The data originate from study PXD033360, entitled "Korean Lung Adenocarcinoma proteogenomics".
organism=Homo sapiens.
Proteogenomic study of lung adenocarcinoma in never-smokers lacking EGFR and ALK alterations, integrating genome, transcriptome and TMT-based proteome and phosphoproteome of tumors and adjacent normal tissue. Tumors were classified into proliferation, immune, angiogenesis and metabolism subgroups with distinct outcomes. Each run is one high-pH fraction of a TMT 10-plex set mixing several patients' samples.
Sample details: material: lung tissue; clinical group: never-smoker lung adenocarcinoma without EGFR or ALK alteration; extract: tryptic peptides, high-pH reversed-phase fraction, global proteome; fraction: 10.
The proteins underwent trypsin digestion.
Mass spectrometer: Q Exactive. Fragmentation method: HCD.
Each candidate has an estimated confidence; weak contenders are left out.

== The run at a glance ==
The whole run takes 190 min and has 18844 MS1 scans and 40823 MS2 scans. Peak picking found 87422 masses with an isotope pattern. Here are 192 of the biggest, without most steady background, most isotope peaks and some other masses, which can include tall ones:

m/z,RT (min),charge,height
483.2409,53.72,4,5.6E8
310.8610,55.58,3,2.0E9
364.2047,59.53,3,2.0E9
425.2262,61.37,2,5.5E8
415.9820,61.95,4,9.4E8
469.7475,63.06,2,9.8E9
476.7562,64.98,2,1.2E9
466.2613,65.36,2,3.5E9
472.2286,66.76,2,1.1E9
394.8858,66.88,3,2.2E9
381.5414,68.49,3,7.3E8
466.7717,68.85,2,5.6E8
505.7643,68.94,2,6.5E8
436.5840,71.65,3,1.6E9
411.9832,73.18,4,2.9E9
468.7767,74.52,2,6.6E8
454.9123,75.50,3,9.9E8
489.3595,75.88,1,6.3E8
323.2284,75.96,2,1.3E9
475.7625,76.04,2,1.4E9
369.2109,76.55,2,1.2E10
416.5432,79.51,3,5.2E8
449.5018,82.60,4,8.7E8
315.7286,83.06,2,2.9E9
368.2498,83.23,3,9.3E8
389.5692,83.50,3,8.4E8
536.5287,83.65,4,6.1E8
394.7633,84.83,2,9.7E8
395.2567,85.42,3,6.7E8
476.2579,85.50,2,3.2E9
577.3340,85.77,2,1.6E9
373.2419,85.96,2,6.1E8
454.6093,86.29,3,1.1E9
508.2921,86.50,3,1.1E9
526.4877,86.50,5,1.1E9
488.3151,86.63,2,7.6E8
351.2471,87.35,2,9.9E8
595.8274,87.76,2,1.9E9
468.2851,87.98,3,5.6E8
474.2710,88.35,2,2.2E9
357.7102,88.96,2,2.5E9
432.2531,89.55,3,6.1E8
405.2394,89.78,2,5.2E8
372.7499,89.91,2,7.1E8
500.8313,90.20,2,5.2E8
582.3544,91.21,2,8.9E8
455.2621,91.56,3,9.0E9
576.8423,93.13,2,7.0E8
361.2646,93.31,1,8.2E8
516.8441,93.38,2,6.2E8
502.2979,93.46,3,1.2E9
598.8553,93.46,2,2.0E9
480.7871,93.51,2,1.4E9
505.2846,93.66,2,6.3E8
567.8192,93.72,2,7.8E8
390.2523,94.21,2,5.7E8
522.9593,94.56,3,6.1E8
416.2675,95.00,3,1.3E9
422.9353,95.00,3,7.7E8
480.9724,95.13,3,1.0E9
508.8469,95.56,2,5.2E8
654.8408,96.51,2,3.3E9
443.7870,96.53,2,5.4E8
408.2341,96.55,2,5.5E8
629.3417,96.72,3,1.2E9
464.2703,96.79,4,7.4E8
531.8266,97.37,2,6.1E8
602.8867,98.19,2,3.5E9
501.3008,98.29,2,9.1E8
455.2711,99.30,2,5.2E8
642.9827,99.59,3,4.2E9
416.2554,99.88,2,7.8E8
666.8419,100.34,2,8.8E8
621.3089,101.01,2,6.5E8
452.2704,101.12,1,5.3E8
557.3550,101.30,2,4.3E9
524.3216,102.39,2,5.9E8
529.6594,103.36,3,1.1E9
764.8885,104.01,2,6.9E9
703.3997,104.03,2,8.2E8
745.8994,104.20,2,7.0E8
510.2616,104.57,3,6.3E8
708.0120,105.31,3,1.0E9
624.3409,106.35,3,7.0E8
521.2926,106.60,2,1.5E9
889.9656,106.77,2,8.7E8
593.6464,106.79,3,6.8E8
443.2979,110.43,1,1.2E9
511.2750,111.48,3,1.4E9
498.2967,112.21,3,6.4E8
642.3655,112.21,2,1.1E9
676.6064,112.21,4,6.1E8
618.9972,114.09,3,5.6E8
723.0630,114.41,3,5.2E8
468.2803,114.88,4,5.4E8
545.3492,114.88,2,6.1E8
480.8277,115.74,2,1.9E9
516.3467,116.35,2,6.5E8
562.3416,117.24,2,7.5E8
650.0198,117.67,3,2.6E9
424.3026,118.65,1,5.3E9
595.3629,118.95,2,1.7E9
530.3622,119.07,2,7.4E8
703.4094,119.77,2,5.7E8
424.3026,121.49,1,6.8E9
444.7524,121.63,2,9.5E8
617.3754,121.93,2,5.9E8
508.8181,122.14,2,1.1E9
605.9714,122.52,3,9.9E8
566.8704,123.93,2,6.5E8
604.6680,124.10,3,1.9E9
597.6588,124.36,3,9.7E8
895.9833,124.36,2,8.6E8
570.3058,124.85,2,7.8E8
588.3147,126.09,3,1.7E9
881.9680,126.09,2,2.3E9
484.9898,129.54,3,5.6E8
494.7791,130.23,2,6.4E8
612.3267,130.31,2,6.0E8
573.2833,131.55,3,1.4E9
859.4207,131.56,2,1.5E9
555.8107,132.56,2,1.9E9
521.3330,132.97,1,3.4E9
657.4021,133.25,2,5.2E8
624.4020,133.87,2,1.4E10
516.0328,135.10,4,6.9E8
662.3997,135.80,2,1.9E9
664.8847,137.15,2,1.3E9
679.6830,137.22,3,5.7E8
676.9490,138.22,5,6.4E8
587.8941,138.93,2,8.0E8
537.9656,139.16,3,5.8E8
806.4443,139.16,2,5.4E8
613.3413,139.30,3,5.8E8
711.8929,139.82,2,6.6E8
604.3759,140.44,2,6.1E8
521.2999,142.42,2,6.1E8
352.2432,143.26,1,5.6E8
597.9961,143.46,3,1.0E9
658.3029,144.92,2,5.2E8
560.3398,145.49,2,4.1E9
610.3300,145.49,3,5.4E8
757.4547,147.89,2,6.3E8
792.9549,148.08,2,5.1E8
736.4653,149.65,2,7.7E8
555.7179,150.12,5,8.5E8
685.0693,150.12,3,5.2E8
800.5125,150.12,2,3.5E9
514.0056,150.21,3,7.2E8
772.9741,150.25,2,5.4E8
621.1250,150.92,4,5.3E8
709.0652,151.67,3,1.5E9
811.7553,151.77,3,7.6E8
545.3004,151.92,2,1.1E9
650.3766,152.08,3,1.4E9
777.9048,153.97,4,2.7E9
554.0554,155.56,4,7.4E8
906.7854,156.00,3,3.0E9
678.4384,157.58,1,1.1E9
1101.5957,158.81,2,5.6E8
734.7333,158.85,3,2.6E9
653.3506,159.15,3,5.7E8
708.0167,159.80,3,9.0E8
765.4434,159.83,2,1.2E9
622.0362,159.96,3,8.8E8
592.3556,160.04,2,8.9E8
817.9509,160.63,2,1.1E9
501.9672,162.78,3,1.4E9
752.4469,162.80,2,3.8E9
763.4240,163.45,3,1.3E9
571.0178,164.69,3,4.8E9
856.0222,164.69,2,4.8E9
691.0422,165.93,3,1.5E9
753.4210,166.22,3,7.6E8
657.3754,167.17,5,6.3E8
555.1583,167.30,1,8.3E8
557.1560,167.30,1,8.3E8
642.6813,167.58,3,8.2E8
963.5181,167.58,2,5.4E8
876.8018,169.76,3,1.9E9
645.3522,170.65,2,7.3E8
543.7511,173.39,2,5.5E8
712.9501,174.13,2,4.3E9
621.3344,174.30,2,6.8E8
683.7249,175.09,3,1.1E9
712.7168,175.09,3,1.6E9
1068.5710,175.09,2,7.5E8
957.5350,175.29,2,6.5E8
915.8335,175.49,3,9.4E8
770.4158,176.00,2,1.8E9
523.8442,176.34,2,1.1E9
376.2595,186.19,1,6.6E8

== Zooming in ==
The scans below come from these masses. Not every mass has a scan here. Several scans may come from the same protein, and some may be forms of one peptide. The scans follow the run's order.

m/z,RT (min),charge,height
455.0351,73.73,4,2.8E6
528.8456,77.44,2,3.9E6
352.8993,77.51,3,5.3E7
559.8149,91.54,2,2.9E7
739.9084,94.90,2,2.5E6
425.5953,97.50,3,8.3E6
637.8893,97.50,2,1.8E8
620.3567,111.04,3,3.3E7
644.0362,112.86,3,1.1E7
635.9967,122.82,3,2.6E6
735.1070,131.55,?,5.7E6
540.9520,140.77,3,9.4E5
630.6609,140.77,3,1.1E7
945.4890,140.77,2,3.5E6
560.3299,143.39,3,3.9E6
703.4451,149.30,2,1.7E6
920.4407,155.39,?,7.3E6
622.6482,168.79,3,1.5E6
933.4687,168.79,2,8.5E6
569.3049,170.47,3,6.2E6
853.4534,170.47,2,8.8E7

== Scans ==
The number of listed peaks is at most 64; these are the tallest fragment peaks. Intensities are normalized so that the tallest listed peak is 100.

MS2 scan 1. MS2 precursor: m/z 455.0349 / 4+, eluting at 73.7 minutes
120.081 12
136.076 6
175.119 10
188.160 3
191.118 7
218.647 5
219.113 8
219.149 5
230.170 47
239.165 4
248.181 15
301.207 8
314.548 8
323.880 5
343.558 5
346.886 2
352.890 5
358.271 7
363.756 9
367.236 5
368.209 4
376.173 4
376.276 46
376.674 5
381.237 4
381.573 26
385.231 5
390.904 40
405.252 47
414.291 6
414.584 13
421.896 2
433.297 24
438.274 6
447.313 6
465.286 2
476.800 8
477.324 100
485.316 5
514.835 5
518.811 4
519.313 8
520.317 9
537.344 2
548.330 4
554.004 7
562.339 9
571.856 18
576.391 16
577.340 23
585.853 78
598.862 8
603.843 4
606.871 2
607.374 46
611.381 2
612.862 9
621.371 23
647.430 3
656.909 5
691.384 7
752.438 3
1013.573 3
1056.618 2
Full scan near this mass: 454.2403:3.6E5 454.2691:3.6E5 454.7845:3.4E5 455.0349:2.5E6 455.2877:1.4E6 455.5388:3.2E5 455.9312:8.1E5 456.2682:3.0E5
Best hit: [TMT6plex]-RK[TMT6plex]PESNAVTK[TMT6plex] - high, 98%
Source protein: Microtubule-associated protein 4 (MAP4, P27816)
Fragment annotation:
  376.276 y1 +K[TMT6plex]
  477.324 y2 +T
  239.165 y2^2+
  576.391 y3 +V
  647.430 y4 +A
  381.237 y5^2+ +N
  485.316 b4^2+
  323.880 b4^3+
  352.890 b5^3+ +S
  585.853 b6^2+ +N
  390.904 b6^3+
  621.371 b7^2+ +A
  414.584 b7^3+
  363.756 b2-NH3^2+
  476.800 b4-NH3^2+
  520.317 b5-NH3^2+
  577.340 b6-NH3^2+
  612.862 b7-NH3^2+
  230.170 intact tag

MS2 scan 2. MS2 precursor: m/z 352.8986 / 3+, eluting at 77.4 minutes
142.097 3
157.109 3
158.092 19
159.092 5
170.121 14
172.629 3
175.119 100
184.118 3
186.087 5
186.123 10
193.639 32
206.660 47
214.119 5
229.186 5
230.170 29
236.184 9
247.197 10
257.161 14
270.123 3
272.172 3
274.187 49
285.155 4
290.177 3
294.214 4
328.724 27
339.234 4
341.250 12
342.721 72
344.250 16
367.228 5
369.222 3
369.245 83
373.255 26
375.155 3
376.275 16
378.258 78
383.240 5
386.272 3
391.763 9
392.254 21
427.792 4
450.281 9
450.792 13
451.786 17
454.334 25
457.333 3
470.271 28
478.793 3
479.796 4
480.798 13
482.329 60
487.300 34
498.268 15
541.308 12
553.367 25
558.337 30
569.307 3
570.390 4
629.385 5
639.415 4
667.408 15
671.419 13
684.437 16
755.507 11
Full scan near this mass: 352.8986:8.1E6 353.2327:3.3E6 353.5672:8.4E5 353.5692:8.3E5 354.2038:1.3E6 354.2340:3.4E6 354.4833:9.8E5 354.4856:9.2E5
Best hit: [TMT6plex]-RLANVVR - high, 99%
Source protein: Importin-5 (IPO5, O00410) (or a close relative)
Fragment annotation:
  175.119 y1 +R
  274.187 y2 +V
  373.255 y3 +V
  487.300 y4 +N
  558.337 y5 +A
  671.419 y6 +L
  386.272 b1 +[TMT6plex]-R
  193.639 b1^2+
  570.390 b3 +LA
  684.437 b4 +N
  342.721 b4^2+
  392.254 b5^2+ +V
  157.109 y1-H2O
  158.092 y1-NH3
  257.161 y2-NH3
  470.271 y4-NH3
  541.308 y5-NH3
  482.329 b2-NH3
  553.367 b3-NH3
  667.408 b4-NH3
  186.087 int AN
  186.123 int NV-CO
  214.119 int NV
  285.155 int ANV
  230.170 intact tag

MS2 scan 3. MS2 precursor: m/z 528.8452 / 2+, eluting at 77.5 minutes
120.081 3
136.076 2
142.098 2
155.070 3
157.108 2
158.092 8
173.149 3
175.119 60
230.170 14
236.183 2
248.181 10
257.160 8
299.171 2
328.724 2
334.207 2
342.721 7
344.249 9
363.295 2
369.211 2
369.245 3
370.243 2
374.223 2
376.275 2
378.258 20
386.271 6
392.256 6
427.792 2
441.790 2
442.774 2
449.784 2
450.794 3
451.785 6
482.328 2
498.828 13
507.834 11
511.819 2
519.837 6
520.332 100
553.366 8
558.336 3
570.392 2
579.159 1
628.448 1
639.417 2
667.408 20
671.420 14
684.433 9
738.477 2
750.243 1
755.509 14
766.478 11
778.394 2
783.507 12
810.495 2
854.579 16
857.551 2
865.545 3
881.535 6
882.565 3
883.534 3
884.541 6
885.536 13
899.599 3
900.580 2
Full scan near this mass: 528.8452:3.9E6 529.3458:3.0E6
Same neutral mass as scan 2, in a different charge state and at about the same time. The peaks in common include scan 2's b1, b3, b4, b4^2+, b5^2+, y1, y5 and y6.
Best hit: [TMT6plex]-RLANVVR - fairly high, 95%
Source protein: Importin-5 (IPO5, O00410) (or a close relative)
Fragment annotation:
  175.119 y1 +R
  558.336 y5
  671.420 y6 +L
  386.271 b1 +[TMT6plex]-R
  570.392 b3 +LA
  684.433 b4 +N
  342.721 b4^2+
  783.507 b5 +V
  392.256 b5^2+
  882.565 b6 +V
  441.790 b6^2+
  157.108 y1-H2O
  158.092 y1-NH3
  257.160 y2-NH3
  482.328 b2-NH3
  553.366 b3-NH3
  667.408 b4-NH3
  334.207 b4-NH3^2+
  766.478 b5-NH3
  865.545 b6-NH3
  755.509 a5
  854.579 a6
  519.837 precursor-H2O^2+
  520.332 precursor-NH3^2+
  299.171 int LAN
  230.170 intact tag

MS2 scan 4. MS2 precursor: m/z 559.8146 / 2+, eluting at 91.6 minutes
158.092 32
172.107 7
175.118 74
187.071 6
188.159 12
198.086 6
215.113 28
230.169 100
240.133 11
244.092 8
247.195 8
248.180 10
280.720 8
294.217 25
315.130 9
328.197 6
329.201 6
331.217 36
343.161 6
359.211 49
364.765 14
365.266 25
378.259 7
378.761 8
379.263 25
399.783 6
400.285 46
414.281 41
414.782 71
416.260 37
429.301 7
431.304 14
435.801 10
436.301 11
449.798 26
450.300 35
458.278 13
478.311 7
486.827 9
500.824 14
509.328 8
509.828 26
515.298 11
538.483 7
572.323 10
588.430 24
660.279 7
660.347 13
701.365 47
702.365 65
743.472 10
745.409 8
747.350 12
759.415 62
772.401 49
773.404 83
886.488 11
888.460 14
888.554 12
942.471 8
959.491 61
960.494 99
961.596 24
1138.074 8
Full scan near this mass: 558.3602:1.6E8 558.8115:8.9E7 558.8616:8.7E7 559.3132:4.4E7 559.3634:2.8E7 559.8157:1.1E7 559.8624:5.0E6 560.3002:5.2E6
Best hit: not identified

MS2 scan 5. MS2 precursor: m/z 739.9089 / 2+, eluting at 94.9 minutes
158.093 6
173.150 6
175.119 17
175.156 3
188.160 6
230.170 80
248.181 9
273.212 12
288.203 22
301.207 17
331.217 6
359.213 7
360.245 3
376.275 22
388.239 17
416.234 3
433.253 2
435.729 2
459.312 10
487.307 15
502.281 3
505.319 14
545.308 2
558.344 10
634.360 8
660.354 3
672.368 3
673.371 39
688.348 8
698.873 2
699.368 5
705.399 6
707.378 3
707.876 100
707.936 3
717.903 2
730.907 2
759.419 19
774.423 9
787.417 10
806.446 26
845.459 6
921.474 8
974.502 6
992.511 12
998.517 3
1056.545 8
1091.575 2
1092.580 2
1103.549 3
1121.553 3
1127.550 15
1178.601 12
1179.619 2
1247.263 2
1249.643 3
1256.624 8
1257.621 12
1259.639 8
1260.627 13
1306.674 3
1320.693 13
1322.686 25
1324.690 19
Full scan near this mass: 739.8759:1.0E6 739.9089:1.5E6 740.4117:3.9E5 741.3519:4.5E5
Best hit: [TMT6plex]-ASVADTAEEK[TMT6plex] - high, 99%
Source protein: Importin-5 (IPO5, O00410)
Fragment annotation:
  376.275 y1 +K[TMT6plex]
  505.319 y2 +E
  634.360 y3 +E
  705.399 y4 +A
  806.446 y5 +T
  921.474 y6 +D
  992.511 y7 +A
  1091.575 y8 +V
  1178.601 y9 +S
  301.207 b1 +[TMT6plex]-A
  388.239 b2 +S
  487.307 b3 +V
  558.344 b4 +A
  673.371 b5 +D
  774.423 b6 +T
  845.459 b7 +A
  974.502 b8 +E
  1103.549 b9 +E
  273.212 a1
  360.245 a2
  459.312 a3
  730.907 precursor-H2O^2+
  230.170 intact tag
  1092.580 y8 isotope

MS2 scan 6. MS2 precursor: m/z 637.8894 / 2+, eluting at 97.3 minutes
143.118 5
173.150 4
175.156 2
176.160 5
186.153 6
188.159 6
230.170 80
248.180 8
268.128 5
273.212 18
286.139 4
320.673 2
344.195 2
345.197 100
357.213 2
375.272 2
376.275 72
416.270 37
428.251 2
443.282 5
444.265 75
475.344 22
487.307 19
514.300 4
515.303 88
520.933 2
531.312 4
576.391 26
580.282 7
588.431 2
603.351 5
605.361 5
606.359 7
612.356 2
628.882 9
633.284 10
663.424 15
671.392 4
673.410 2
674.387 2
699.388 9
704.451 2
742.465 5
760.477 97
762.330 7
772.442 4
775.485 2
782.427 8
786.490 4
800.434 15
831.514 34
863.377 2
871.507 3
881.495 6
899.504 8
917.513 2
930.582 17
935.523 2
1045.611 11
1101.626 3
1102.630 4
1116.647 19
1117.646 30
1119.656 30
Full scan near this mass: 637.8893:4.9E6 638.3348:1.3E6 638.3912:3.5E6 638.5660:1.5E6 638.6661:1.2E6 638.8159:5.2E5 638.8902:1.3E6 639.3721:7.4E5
Best hit: [TMT6plex]-DVAPSTVK[TMT6plex] - high, 99%
Source protein: Microtubule-associated protein 4 (MAP4, P27816)
Fragment annotation:
  376.275 y1 +K[TMT6plex]
  475.344 y2 +V
  576.391 y3 +T
  663.424 y4 +S
  760.477 y5 +P
  831.514 y6 +A
  930.582 y7 +V
  345.197 b1 +[TMT6plex]-D
  444.265 b2 +V
  515.303 b3 +A
  612.356 b4 +P
  699.388 b5 +S
  800.434 b6 +T
  899.504 b7 +V
  742.465 y5-H2O
  782.427 b6-H2O
  881.495 b7-H2O
  416.270 a2
  487.307 a3
  671.392 a5
  772.442 a6
  871.507 a7
  628.882 precursor-H2O^2+
  268.128 int PST-H2O
  286.139 int PST
  230.170 intact tag

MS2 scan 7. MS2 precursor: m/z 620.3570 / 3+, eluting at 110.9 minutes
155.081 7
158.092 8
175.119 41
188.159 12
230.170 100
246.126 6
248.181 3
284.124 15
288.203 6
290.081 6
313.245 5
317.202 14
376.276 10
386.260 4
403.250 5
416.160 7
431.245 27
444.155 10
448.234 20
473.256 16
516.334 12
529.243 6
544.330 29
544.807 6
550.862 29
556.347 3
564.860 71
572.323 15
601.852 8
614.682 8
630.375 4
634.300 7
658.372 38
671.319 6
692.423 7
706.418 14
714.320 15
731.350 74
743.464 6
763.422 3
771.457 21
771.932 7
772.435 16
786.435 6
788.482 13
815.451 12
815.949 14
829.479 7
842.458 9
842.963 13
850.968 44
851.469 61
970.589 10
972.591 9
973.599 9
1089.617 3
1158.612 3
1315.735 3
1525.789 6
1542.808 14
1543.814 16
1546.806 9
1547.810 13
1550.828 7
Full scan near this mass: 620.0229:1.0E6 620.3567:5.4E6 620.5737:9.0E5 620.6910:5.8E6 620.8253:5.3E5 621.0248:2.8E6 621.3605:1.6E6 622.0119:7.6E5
Best hit: [TMT6plex]-SNLNLK[TMT6plex]PGEC[Carbamidomethyl]LR - high, 99%
Source protein: Galectin-1 (LGALS1, P09382)
Fragment annotation:
  175.119 y1 +R
  288.203 y2 +L
  448.234 y3 +C[Carbamidomethyl]
  634.300 y5 +GE
  731.350 y6 +P
  544.807 y7^2+ +K[TMT6plex]
  1315.735 y9 +NL
  771.932 y11^2+ +NL
  317.202 b1 +[TMT6plex]-S
  431.245 b2 +N
  544.330 b3 +L
  658.372 b4 +N
  771.457 b5 +L
  564.860 b6^2+ +K[TMT6plex]
  706.418 b9^2+ +PGE
  786.435 b10^2+ +C[Carbamidomethyl]
  158.092 y1-NH3
  714.320 y6-NH3
  763.422 y11-NH3^2+
  556.347 b6-NH3^2+
  403.250 a2
  516.334 a3
  630.375 a4
  743.464 a5
  614.682 precursor-NH3^3+
  155.081 int PG
  284.124 int PGE
  290.081 int EC[Carbamidomethyl]
  444.155 int PGEC[Carbamidomethyl]
  230.170 intact tag

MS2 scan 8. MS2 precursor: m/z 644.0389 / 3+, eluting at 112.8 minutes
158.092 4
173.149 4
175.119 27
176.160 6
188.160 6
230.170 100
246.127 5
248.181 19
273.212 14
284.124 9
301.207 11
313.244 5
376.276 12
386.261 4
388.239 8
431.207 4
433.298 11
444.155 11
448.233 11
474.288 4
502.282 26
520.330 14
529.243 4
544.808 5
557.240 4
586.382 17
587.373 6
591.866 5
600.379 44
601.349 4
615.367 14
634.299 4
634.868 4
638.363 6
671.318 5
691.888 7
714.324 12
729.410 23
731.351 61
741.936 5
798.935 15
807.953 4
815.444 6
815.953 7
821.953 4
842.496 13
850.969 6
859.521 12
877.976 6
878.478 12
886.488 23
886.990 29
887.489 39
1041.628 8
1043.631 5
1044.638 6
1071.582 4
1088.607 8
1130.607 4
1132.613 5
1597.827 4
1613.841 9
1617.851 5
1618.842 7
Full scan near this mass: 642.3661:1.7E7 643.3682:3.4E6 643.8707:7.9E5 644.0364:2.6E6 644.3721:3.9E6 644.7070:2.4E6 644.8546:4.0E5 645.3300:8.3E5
Relative to scan 7, the neutral mass is about 71.05 Da heavier. The peaks in common include that scan's y1, y3, y5, y6 and y7^2+. Shifted by that mass: scan 7's b1 to 388.239 (b2 here), b2 to 502.282 (b3 here), b3 to 615.367 (b4 here), b4 to 729.410 (b5 here), b5 to 842.496 (b6 here).
Best hit: [TMT6plex]-ASNLNLK[TMT6plex]PGEC[Carbamidomethyl]LR - high, 99%
Source protein: Galectin-1 (LGALS1, P09382)
Fragment annotation:
  175.119 y1 +R
  448.233 y3 +C[Carbamidomethyl]L
  634.299 y5 +GE
  731.351 y6 +P
  1088.607 y7 +K[TMT6plex]
  544.808 y7^2+
  601.349 y8^2+ +L
  815.444 y12^2+
  301.207 b1 +[TMT6plex]-A
  388.239 b2 +S
  502.282 b3 +N
  615.367 b4 +L
  729.410 b5 +N
  842.496 b6 +L
  600.379 b7^2+ +K[TMT6plex]
  741.936 b10^2+ +PGE
  821.953 b11^2+ +C[Carbamidomethyl]
  158.092 y1-NH3
  431.207 y3-NH3
  714.324 y6-NH3
  1071.582 y7-NH3
  591.866 b7-NH3^2+
  273.212 a1
  474.288 a3
  587.373 a4
  638.363 precursor-NH3^3+
  284.124 int PGE
  444.155 int PGEC[Carbamidomethyl]
  557.240 int PGEC[Carbamidomethyl]L
  230.170 intact tag
  815.953 y12^2+ isotope

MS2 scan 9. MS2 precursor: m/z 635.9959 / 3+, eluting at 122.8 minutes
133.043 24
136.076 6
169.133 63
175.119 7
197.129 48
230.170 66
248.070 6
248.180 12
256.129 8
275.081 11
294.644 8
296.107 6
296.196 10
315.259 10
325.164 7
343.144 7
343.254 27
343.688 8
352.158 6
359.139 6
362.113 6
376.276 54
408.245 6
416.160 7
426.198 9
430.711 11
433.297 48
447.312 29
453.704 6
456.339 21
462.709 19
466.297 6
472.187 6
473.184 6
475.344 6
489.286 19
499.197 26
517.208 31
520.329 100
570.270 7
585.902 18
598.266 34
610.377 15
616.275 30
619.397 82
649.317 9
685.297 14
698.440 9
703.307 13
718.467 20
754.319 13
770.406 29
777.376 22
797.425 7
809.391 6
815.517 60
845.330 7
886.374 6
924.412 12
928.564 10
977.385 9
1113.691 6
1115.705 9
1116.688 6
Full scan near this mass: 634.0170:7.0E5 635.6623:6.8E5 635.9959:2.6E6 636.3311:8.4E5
Best hit: [TMT6plex]-STAC[Carbamidomethyl]QM[Oxidation]LVC[Carbamidomethyl]YAK[TMT6plex] - fairly high, 90%
Source protein: Importin-5 (IPO5, O00410)
Fragment annotation:
  376.276 y1 +K[TMT6plex]
  447.312 y2 +A
  610.377 y3 +Y
  770.406 y4 +C[Carbamidomethyl]
  489.286 b3 +[TMT6plex]-STA
  649.317 b4 +C[Carbamidomethyl]
  777.376 b5 +Q
  924.412 b6 +M[Oxidation]
  133.043 imm C(cam)
  136.076 imm Y
  230.170 intact tag

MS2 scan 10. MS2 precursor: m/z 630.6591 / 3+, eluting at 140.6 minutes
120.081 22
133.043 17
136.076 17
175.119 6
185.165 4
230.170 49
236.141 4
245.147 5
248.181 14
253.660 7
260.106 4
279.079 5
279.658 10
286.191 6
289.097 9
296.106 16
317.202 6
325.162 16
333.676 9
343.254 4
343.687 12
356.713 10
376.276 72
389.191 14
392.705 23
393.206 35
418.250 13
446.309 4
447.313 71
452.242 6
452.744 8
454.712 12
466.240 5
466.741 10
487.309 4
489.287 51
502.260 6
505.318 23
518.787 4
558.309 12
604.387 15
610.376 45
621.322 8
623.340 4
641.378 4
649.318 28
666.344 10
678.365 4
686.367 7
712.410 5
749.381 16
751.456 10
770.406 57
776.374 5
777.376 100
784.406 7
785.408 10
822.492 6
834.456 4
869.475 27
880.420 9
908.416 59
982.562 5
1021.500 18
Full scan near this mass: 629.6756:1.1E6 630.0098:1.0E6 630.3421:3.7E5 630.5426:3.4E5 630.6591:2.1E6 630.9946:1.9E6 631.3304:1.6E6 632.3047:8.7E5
Against scan 9, this peptide measures about 16.01 Da lighter. The peaks in common include that scan's b3, b4, b5, y1, y2, y3 and y4. Moved by the same mass: scan 9's b6 to 908.416.
Best hit: [TMT6plex]-STAC[Carbamidomethyl]QMLVC[Carbamidomethyl]YAK[TMT6plex] - high, 99%
Source protein: Importin-5 (IPO5, O00410)
Fragment annotation:
  376.276 y1 +K[TMT6plex]
  447.313 y2 +A
  610.376 y3 +Y
  770.406 y4 +C[Carbamidomethyl]
  869.475 y5 +V
  982.562 y6 +L
  317.202 b1 +[TMT6plex]-S
  418.250 b2 +T
  489.287 b3 +A
  649.318 b4 +C[Carbamidomethyl]
  777.376 b5 +Q
  908.416 b6 +M
  1021.500 b7 +L
  621.322 a4
  749.381 a5
  880.420 a6
  260.106 int QM
  289.097 int C[Carbamidomethyl]Q
  133.043 imm C(cam)
  136.076 imm Y
  230.170 intact tag

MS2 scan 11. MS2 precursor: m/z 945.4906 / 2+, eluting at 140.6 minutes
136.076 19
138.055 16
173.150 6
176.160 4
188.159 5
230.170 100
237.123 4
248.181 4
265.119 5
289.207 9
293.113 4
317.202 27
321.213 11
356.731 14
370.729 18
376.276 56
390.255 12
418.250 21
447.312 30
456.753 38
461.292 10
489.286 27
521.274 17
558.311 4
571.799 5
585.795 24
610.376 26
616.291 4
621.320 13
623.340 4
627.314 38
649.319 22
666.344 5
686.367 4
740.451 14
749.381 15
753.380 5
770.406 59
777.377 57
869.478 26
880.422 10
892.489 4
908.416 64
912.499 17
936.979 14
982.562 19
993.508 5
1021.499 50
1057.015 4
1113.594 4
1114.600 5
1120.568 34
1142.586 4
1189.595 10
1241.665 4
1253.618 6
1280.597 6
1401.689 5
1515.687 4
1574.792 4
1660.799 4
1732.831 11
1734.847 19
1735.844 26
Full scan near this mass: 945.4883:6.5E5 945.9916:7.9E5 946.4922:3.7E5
The same neutral mass as scan 10, in a different charge state and at about the same time. Shared peaks include that scan's b6, b7, y1, y2, y3, y4, y5 and y6.
Best hit: [TMT6plex]-STAC[Carbamidomethyl]QMLVC[Carbamidomethyl]YAK[TMT6plex] - high, 99%
Source protein: Importin-5 (IPO5, O00410)
Fragment annotation:
  376.276 y1 +K[TMT6plex]
  447.312 y2 +A
  610.376 y3 +Y
  770.406 y4 +C[Carbamidomethyl]
  869.478 y5 +V
  982.562 y6 +L
  1113.594 y7 +M
  1241.665 y8 +Q
  1401.689 y9 +C[Carbamidomethyl]
  317.202 b1 +[TMT6plex]-S
  418.250 b2 +T
  489.286 b3 +A
  649.319 b4 +C[Carbamidomethyl]
  777.377 b5 +Q
  908.416 b6 +M
  1021.499 b7 +L
  1120.568 b8 +V
  1280.597 b9 +C[Carbamidomethyl]
  753.380 y4-NH3
  289.207 a1
  390.255 a2
  461.292 a3
  621.320 a4
  749.381 a5
  880.422 a6
  993.508 a7
  936.979 precursor-NH3^2+
  136.076 imm Y
  230.170 intact tag
  1114.600 y7 isotope

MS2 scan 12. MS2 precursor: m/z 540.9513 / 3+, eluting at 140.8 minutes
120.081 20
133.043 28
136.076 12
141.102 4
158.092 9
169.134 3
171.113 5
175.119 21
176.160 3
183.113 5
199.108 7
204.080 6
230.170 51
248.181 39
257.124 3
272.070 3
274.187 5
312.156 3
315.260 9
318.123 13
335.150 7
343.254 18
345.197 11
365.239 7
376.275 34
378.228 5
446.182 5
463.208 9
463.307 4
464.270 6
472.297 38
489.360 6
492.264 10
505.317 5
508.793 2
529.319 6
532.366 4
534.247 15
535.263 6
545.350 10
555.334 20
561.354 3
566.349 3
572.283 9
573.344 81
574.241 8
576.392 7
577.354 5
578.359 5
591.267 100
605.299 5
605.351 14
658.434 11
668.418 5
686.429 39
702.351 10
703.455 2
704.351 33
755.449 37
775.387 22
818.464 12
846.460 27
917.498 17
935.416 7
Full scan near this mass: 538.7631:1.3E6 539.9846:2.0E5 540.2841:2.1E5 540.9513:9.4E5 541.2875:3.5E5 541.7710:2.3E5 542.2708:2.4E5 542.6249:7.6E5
Best hit: [TMT6plex]-IETLC[Carbamidomethyl]ALGAQC[Carbamidomethyl]R - high, 99%
Source protein: S-adenosylhomocysteine hydrolase-like protein 1 (AHCYL1, O43865)
Fragment annotation:
  175.119 y1 +R
  335.150 y2 +C[Carbamidomethyl]
  463.208 y3 +Q
  534.247 y4 +A
  591.267 y5 +G
  704.351 y6 +L
  775.387 y7 +A
  935.416 y8 +C[Carbamidomethyl]
  343.254 b1 +[TMT6plex]-I
  472.297 b2 +E
  573.344 b3 +T
  686.429 b4 +L
  846.460 b5 +C[Carbamidomethyl]
  917.498 b6 +A
  158.092 y1-NH3
  318.123 y2-NH3
  446.182 y3-NH3
  574.241 y5-NH3
  555.334 b3-H2O
  668.418 b4-H2O
  315.260 a1
  545.350 a3
  658.434 a4
  818.464 a5
  171.113 int LG
  257.124 int GAQ
  133.043 imm C(cam)
  230.170 intact tag

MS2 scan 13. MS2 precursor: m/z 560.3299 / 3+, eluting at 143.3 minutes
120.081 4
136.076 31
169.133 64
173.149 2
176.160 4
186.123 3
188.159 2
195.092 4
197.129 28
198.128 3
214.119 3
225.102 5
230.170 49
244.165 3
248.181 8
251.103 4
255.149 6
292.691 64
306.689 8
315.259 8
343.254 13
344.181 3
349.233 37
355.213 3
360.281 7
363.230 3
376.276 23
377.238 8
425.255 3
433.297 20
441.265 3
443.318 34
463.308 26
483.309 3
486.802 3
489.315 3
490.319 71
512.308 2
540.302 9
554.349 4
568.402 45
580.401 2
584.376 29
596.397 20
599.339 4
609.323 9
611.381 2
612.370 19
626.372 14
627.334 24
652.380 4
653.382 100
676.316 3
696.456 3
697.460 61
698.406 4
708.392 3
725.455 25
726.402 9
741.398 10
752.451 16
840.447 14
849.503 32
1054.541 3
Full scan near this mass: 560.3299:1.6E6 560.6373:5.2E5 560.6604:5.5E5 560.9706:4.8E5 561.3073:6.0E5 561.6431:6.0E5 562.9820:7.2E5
Best hit: none found

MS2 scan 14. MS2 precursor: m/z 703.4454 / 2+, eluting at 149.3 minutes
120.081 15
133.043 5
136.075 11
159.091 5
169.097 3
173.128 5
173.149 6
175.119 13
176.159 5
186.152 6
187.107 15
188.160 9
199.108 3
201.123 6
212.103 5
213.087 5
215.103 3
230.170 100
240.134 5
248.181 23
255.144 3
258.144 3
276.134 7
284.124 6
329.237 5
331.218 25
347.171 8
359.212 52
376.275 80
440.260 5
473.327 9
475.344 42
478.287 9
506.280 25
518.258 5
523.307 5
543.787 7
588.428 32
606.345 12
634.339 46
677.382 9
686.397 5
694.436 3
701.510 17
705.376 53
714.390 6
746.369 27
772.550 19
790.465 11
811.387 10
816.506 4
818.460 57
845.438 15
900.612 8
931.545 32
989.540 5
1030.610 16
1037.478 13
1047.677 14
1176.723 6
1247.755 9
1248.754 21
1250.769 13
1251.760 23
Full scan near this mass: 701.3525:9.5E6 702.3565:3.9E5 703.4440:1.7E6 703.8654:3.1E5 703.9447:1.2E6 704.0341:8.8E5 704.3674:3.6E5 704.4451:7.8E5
Best hit: [TMT6plex]-EFQALIVK[TMT6plex] - high, 99%
Source protein: Lysine-specific demethylase 3A (KDM3A, Q9Y4C1)
Fragment annotation:
  376.275 y1 +K[TMT6plex]
  475.344 y2 +V
  588.428 y3 +I
  701.510 y4 +L
  772.550 y5 +A
  900.612 y6 +Q
  1047.677 y7 +F
  359.212 b1 +[TMT6plex]-E
  506.280 b2 +F
  634.339 b3 +Q
  705.376 b4 +A
  818.460 b5 +L
  931.545 b6 +I
  1030.610 b7 +V
  331.218 a1
  478.287 a2
  606.345 a3
  677.382 a4
  790.465 a5
  694.436 precursor-H2O^2+
  276.134 int FQ
  347.171 int FQA
  120.081 imm F
  230.170 intact tag

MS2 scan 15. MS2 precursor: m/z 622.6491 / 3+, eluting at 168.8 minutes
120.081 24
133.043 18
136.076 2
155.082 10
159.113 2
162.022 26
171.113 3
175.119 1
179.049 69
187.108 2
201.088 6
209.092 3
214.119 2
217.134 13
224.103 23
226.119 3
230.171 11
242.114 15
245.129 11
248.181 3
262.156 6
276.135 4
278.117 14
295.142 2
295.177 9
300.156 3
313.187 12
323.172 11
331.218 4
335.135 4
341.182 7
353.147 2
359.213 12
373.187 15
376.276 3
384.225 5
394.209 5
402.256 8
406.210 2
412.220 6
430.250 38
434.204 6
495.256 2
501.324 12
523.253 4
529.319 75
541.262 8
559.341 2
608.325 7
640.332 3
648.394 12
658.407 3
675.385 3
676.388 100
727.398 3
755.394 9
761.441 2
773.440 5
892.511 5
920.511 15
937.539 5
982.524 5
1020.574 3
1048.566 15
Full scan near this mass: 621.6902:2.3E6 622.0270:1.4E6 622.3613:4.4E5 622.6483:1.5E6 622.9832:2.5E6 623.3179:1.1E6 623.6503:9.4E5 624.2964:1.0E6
Best hit: [TMT6plex]-EAVFPFQPGSVAEVC[Carbamidomethyl] - high, 99%
Source protein: Galectin-1 (LGALS1, P09382)
Fragment annotation:
  179.049 y1 +C[Carbamidomethyl]
  278.117 y2 +V
  359.213 b1 +[TMT6plex]-E
  430.250 b2 +A
  529.319 b3 +V
  676.388 b4 +F
  773.440 b5 +P
  920.511 b6 +F
  1048.566 b7 +Q
  331.218 a1
  402.256 a2
  501.324 a3
  648.394 a4
  892.511 a6
  1020.574 a7
  155.082 int PG
  159.113 int SV-CO
  171.113 int AV
  187.108 int SV
  201.088 int AE
  217.134 int FP-CO
  224.103 int PGS-H2O
  226.119 int QP
  242.114 int PGS
  245.129 int FP
  276.135 int FQ
  300.156 int VAE
  341.182 int PGSV
  373.187 int PFQ
  412.220 int PGSVA
  541.262 int PGSVAE
  120.081 imm F
  133.043 imm C(cam)
  230.171 intact tag

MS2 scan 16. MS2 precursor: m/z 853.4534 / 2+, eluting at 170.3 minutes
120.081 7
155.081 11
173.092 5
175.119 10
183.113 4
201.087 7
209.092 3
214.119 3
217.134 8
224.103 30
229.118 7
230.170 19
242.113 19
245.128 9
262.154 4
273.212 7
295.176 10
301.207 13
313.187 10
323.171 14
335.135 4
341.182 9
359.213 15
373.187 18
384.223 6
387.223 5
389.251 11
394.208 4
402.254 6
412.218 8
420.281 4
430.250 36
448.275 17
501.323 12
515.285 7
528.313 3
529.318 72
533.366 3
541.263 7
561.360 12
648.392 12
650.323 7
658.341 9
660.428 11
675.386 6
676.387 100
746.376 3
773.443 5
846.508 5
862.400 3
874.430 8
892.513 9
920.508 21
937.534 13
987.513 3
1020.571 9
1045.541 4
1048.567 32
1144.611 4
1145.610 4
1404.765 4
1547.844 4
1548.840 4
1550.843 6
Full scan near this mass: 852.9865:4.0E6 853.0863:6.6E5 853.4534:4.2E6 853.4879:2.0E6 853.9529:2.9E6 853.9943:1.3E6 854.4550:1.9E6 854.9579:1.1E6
Relative to scan 15, this peptide measures about 160.03 Da lighter. The peaks in common include scan 15's b1, b2, b3, b4, b5, b6 and b7.
Best hit: [TMT6plex]-EAVFPFQPGSVAEV - high, 99%
Source protein: Galectin-1 (LGALS1, P09382)
Fragment annotation:
  658.341 y7
  359.213 b1 +[TMT6plex]-E
  430.250 b2 +A
  529.318 b3 +V
  676.387 b4 +F
  773.443 b5 +P
  920.508 b6 +F
  1048.567 b7 +Q
  1145.610 b8 +P
  229.118 y2-H2O
  402.254 a2
  501.323 a3
  648.392 a4
  892.513 a6
  1020.571 a7
  155.081 int PG
  173.092 int AE-CO
  201.087 int AE
  217.134 int FP-CO
  224.103 int PGS-H2O
  242.113 int PGS
  245.128 int FP
  341.182 int PGSV
  373.187 int PFQ
  412.218 int PGSVA
  541.263 int PGSVAE
  120.081 imm F
  230.170 intact tag

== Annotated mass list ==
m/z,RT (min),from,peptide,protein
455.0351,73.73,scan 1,[TMT6plex]-RK[TMT6plex]PESNAVTK[TMT6plex],MAP4
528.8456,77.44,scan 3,[TMT6plex]-RLANVVR,IPO5 (or a close relative)
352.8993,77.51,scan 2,[TMT6plex]-RLANVVR,IPO5 (or a close relative)
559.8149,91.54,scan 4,unassigned,-
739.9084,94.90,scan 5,[TMT6plex]-ASVADTAEEK[TMT6plex],IPO5
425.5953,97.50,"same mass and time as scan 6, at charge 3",[TMT6plex]-DVAPSTVK[TMT6plex],MAP4
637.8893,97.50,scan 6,[TMT6plex]-DVAPSTVK[TMT6plex],MAP4
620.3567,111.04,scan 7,[TMT6plex]-SNLNLK[TMT6plex]PGEC[Carbamidomethyl]LR,LGALS1
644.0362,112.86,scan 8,[TMT6plex]-ASNLNLK[TMT6plex]PGEC[Carbamidomethyl]LR,LGALS1
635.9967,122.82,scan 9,[TMT6plex]-STAC[Carbamidomethyl]QM[Oxidation]LVC[Carbamidomethyl]YAK[TMT6plex],IPO5
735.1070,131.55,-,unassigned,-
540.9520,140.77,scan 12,[TMT6plex]-IETLC[Carbamidomethyl]ALGAQC[Carbamidomethyl]R,AHCYL1
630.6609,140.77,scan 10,[TMT6plex]-STAC[Carbamidomethyl]QMLVC[Carbamidomethyl]YAK[TMT6plex],IPO5
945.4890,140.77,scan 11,[TMT6plex]-STAC[Carbamidomethyl]QMLVC[Carbamidomethyl]YAK[TMT6plex],IPO5
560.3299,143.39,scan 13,unassigned,-
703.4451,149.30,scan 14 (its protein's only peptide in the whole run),[TMT6plex]-EFQALIVK[TMT6plex],KDM3A (rests on one peptide)
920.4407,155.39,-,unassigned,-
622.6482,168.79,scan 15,[TMT6plex]-EAVFPFQPGSVAEVC[Carbamidomethyl],LGALS1
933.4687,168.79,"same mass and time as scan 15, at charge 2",[TMT6plex]-EAVFPFQPGSVAEVC[Carbamidomethyl],LGALS1
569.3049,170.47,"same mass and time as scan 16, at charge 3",[TMT6plex]-EAVFPFQPGSVAEV,LGALS1
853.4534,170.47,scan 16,[TMT6plex]-EAVFPFQPGSVAEV,LGALS1

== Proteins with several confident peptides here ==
- Scans 1 and 6: 2 peptides of Microtubule-associated protein 4 (MAP4, P27816). These scans cover residues 491-498 and 967-976 of its 1152 residues.
- Scans 2, 3, 5, 9, 10 and 11: 3 peptides of Importin-5 (IPO5, O00410). These scans cover residues 517-526, 679-690 and 1060-1066 of its 1097 residues. 1 of the peptides could also come from a close relative.
- Scans 7, 8, 15 and 16: 4 peptides of Galectin-1 (LGALS1, P09382). These scans cover residues 7-19 and 75-89 of its 135 residues.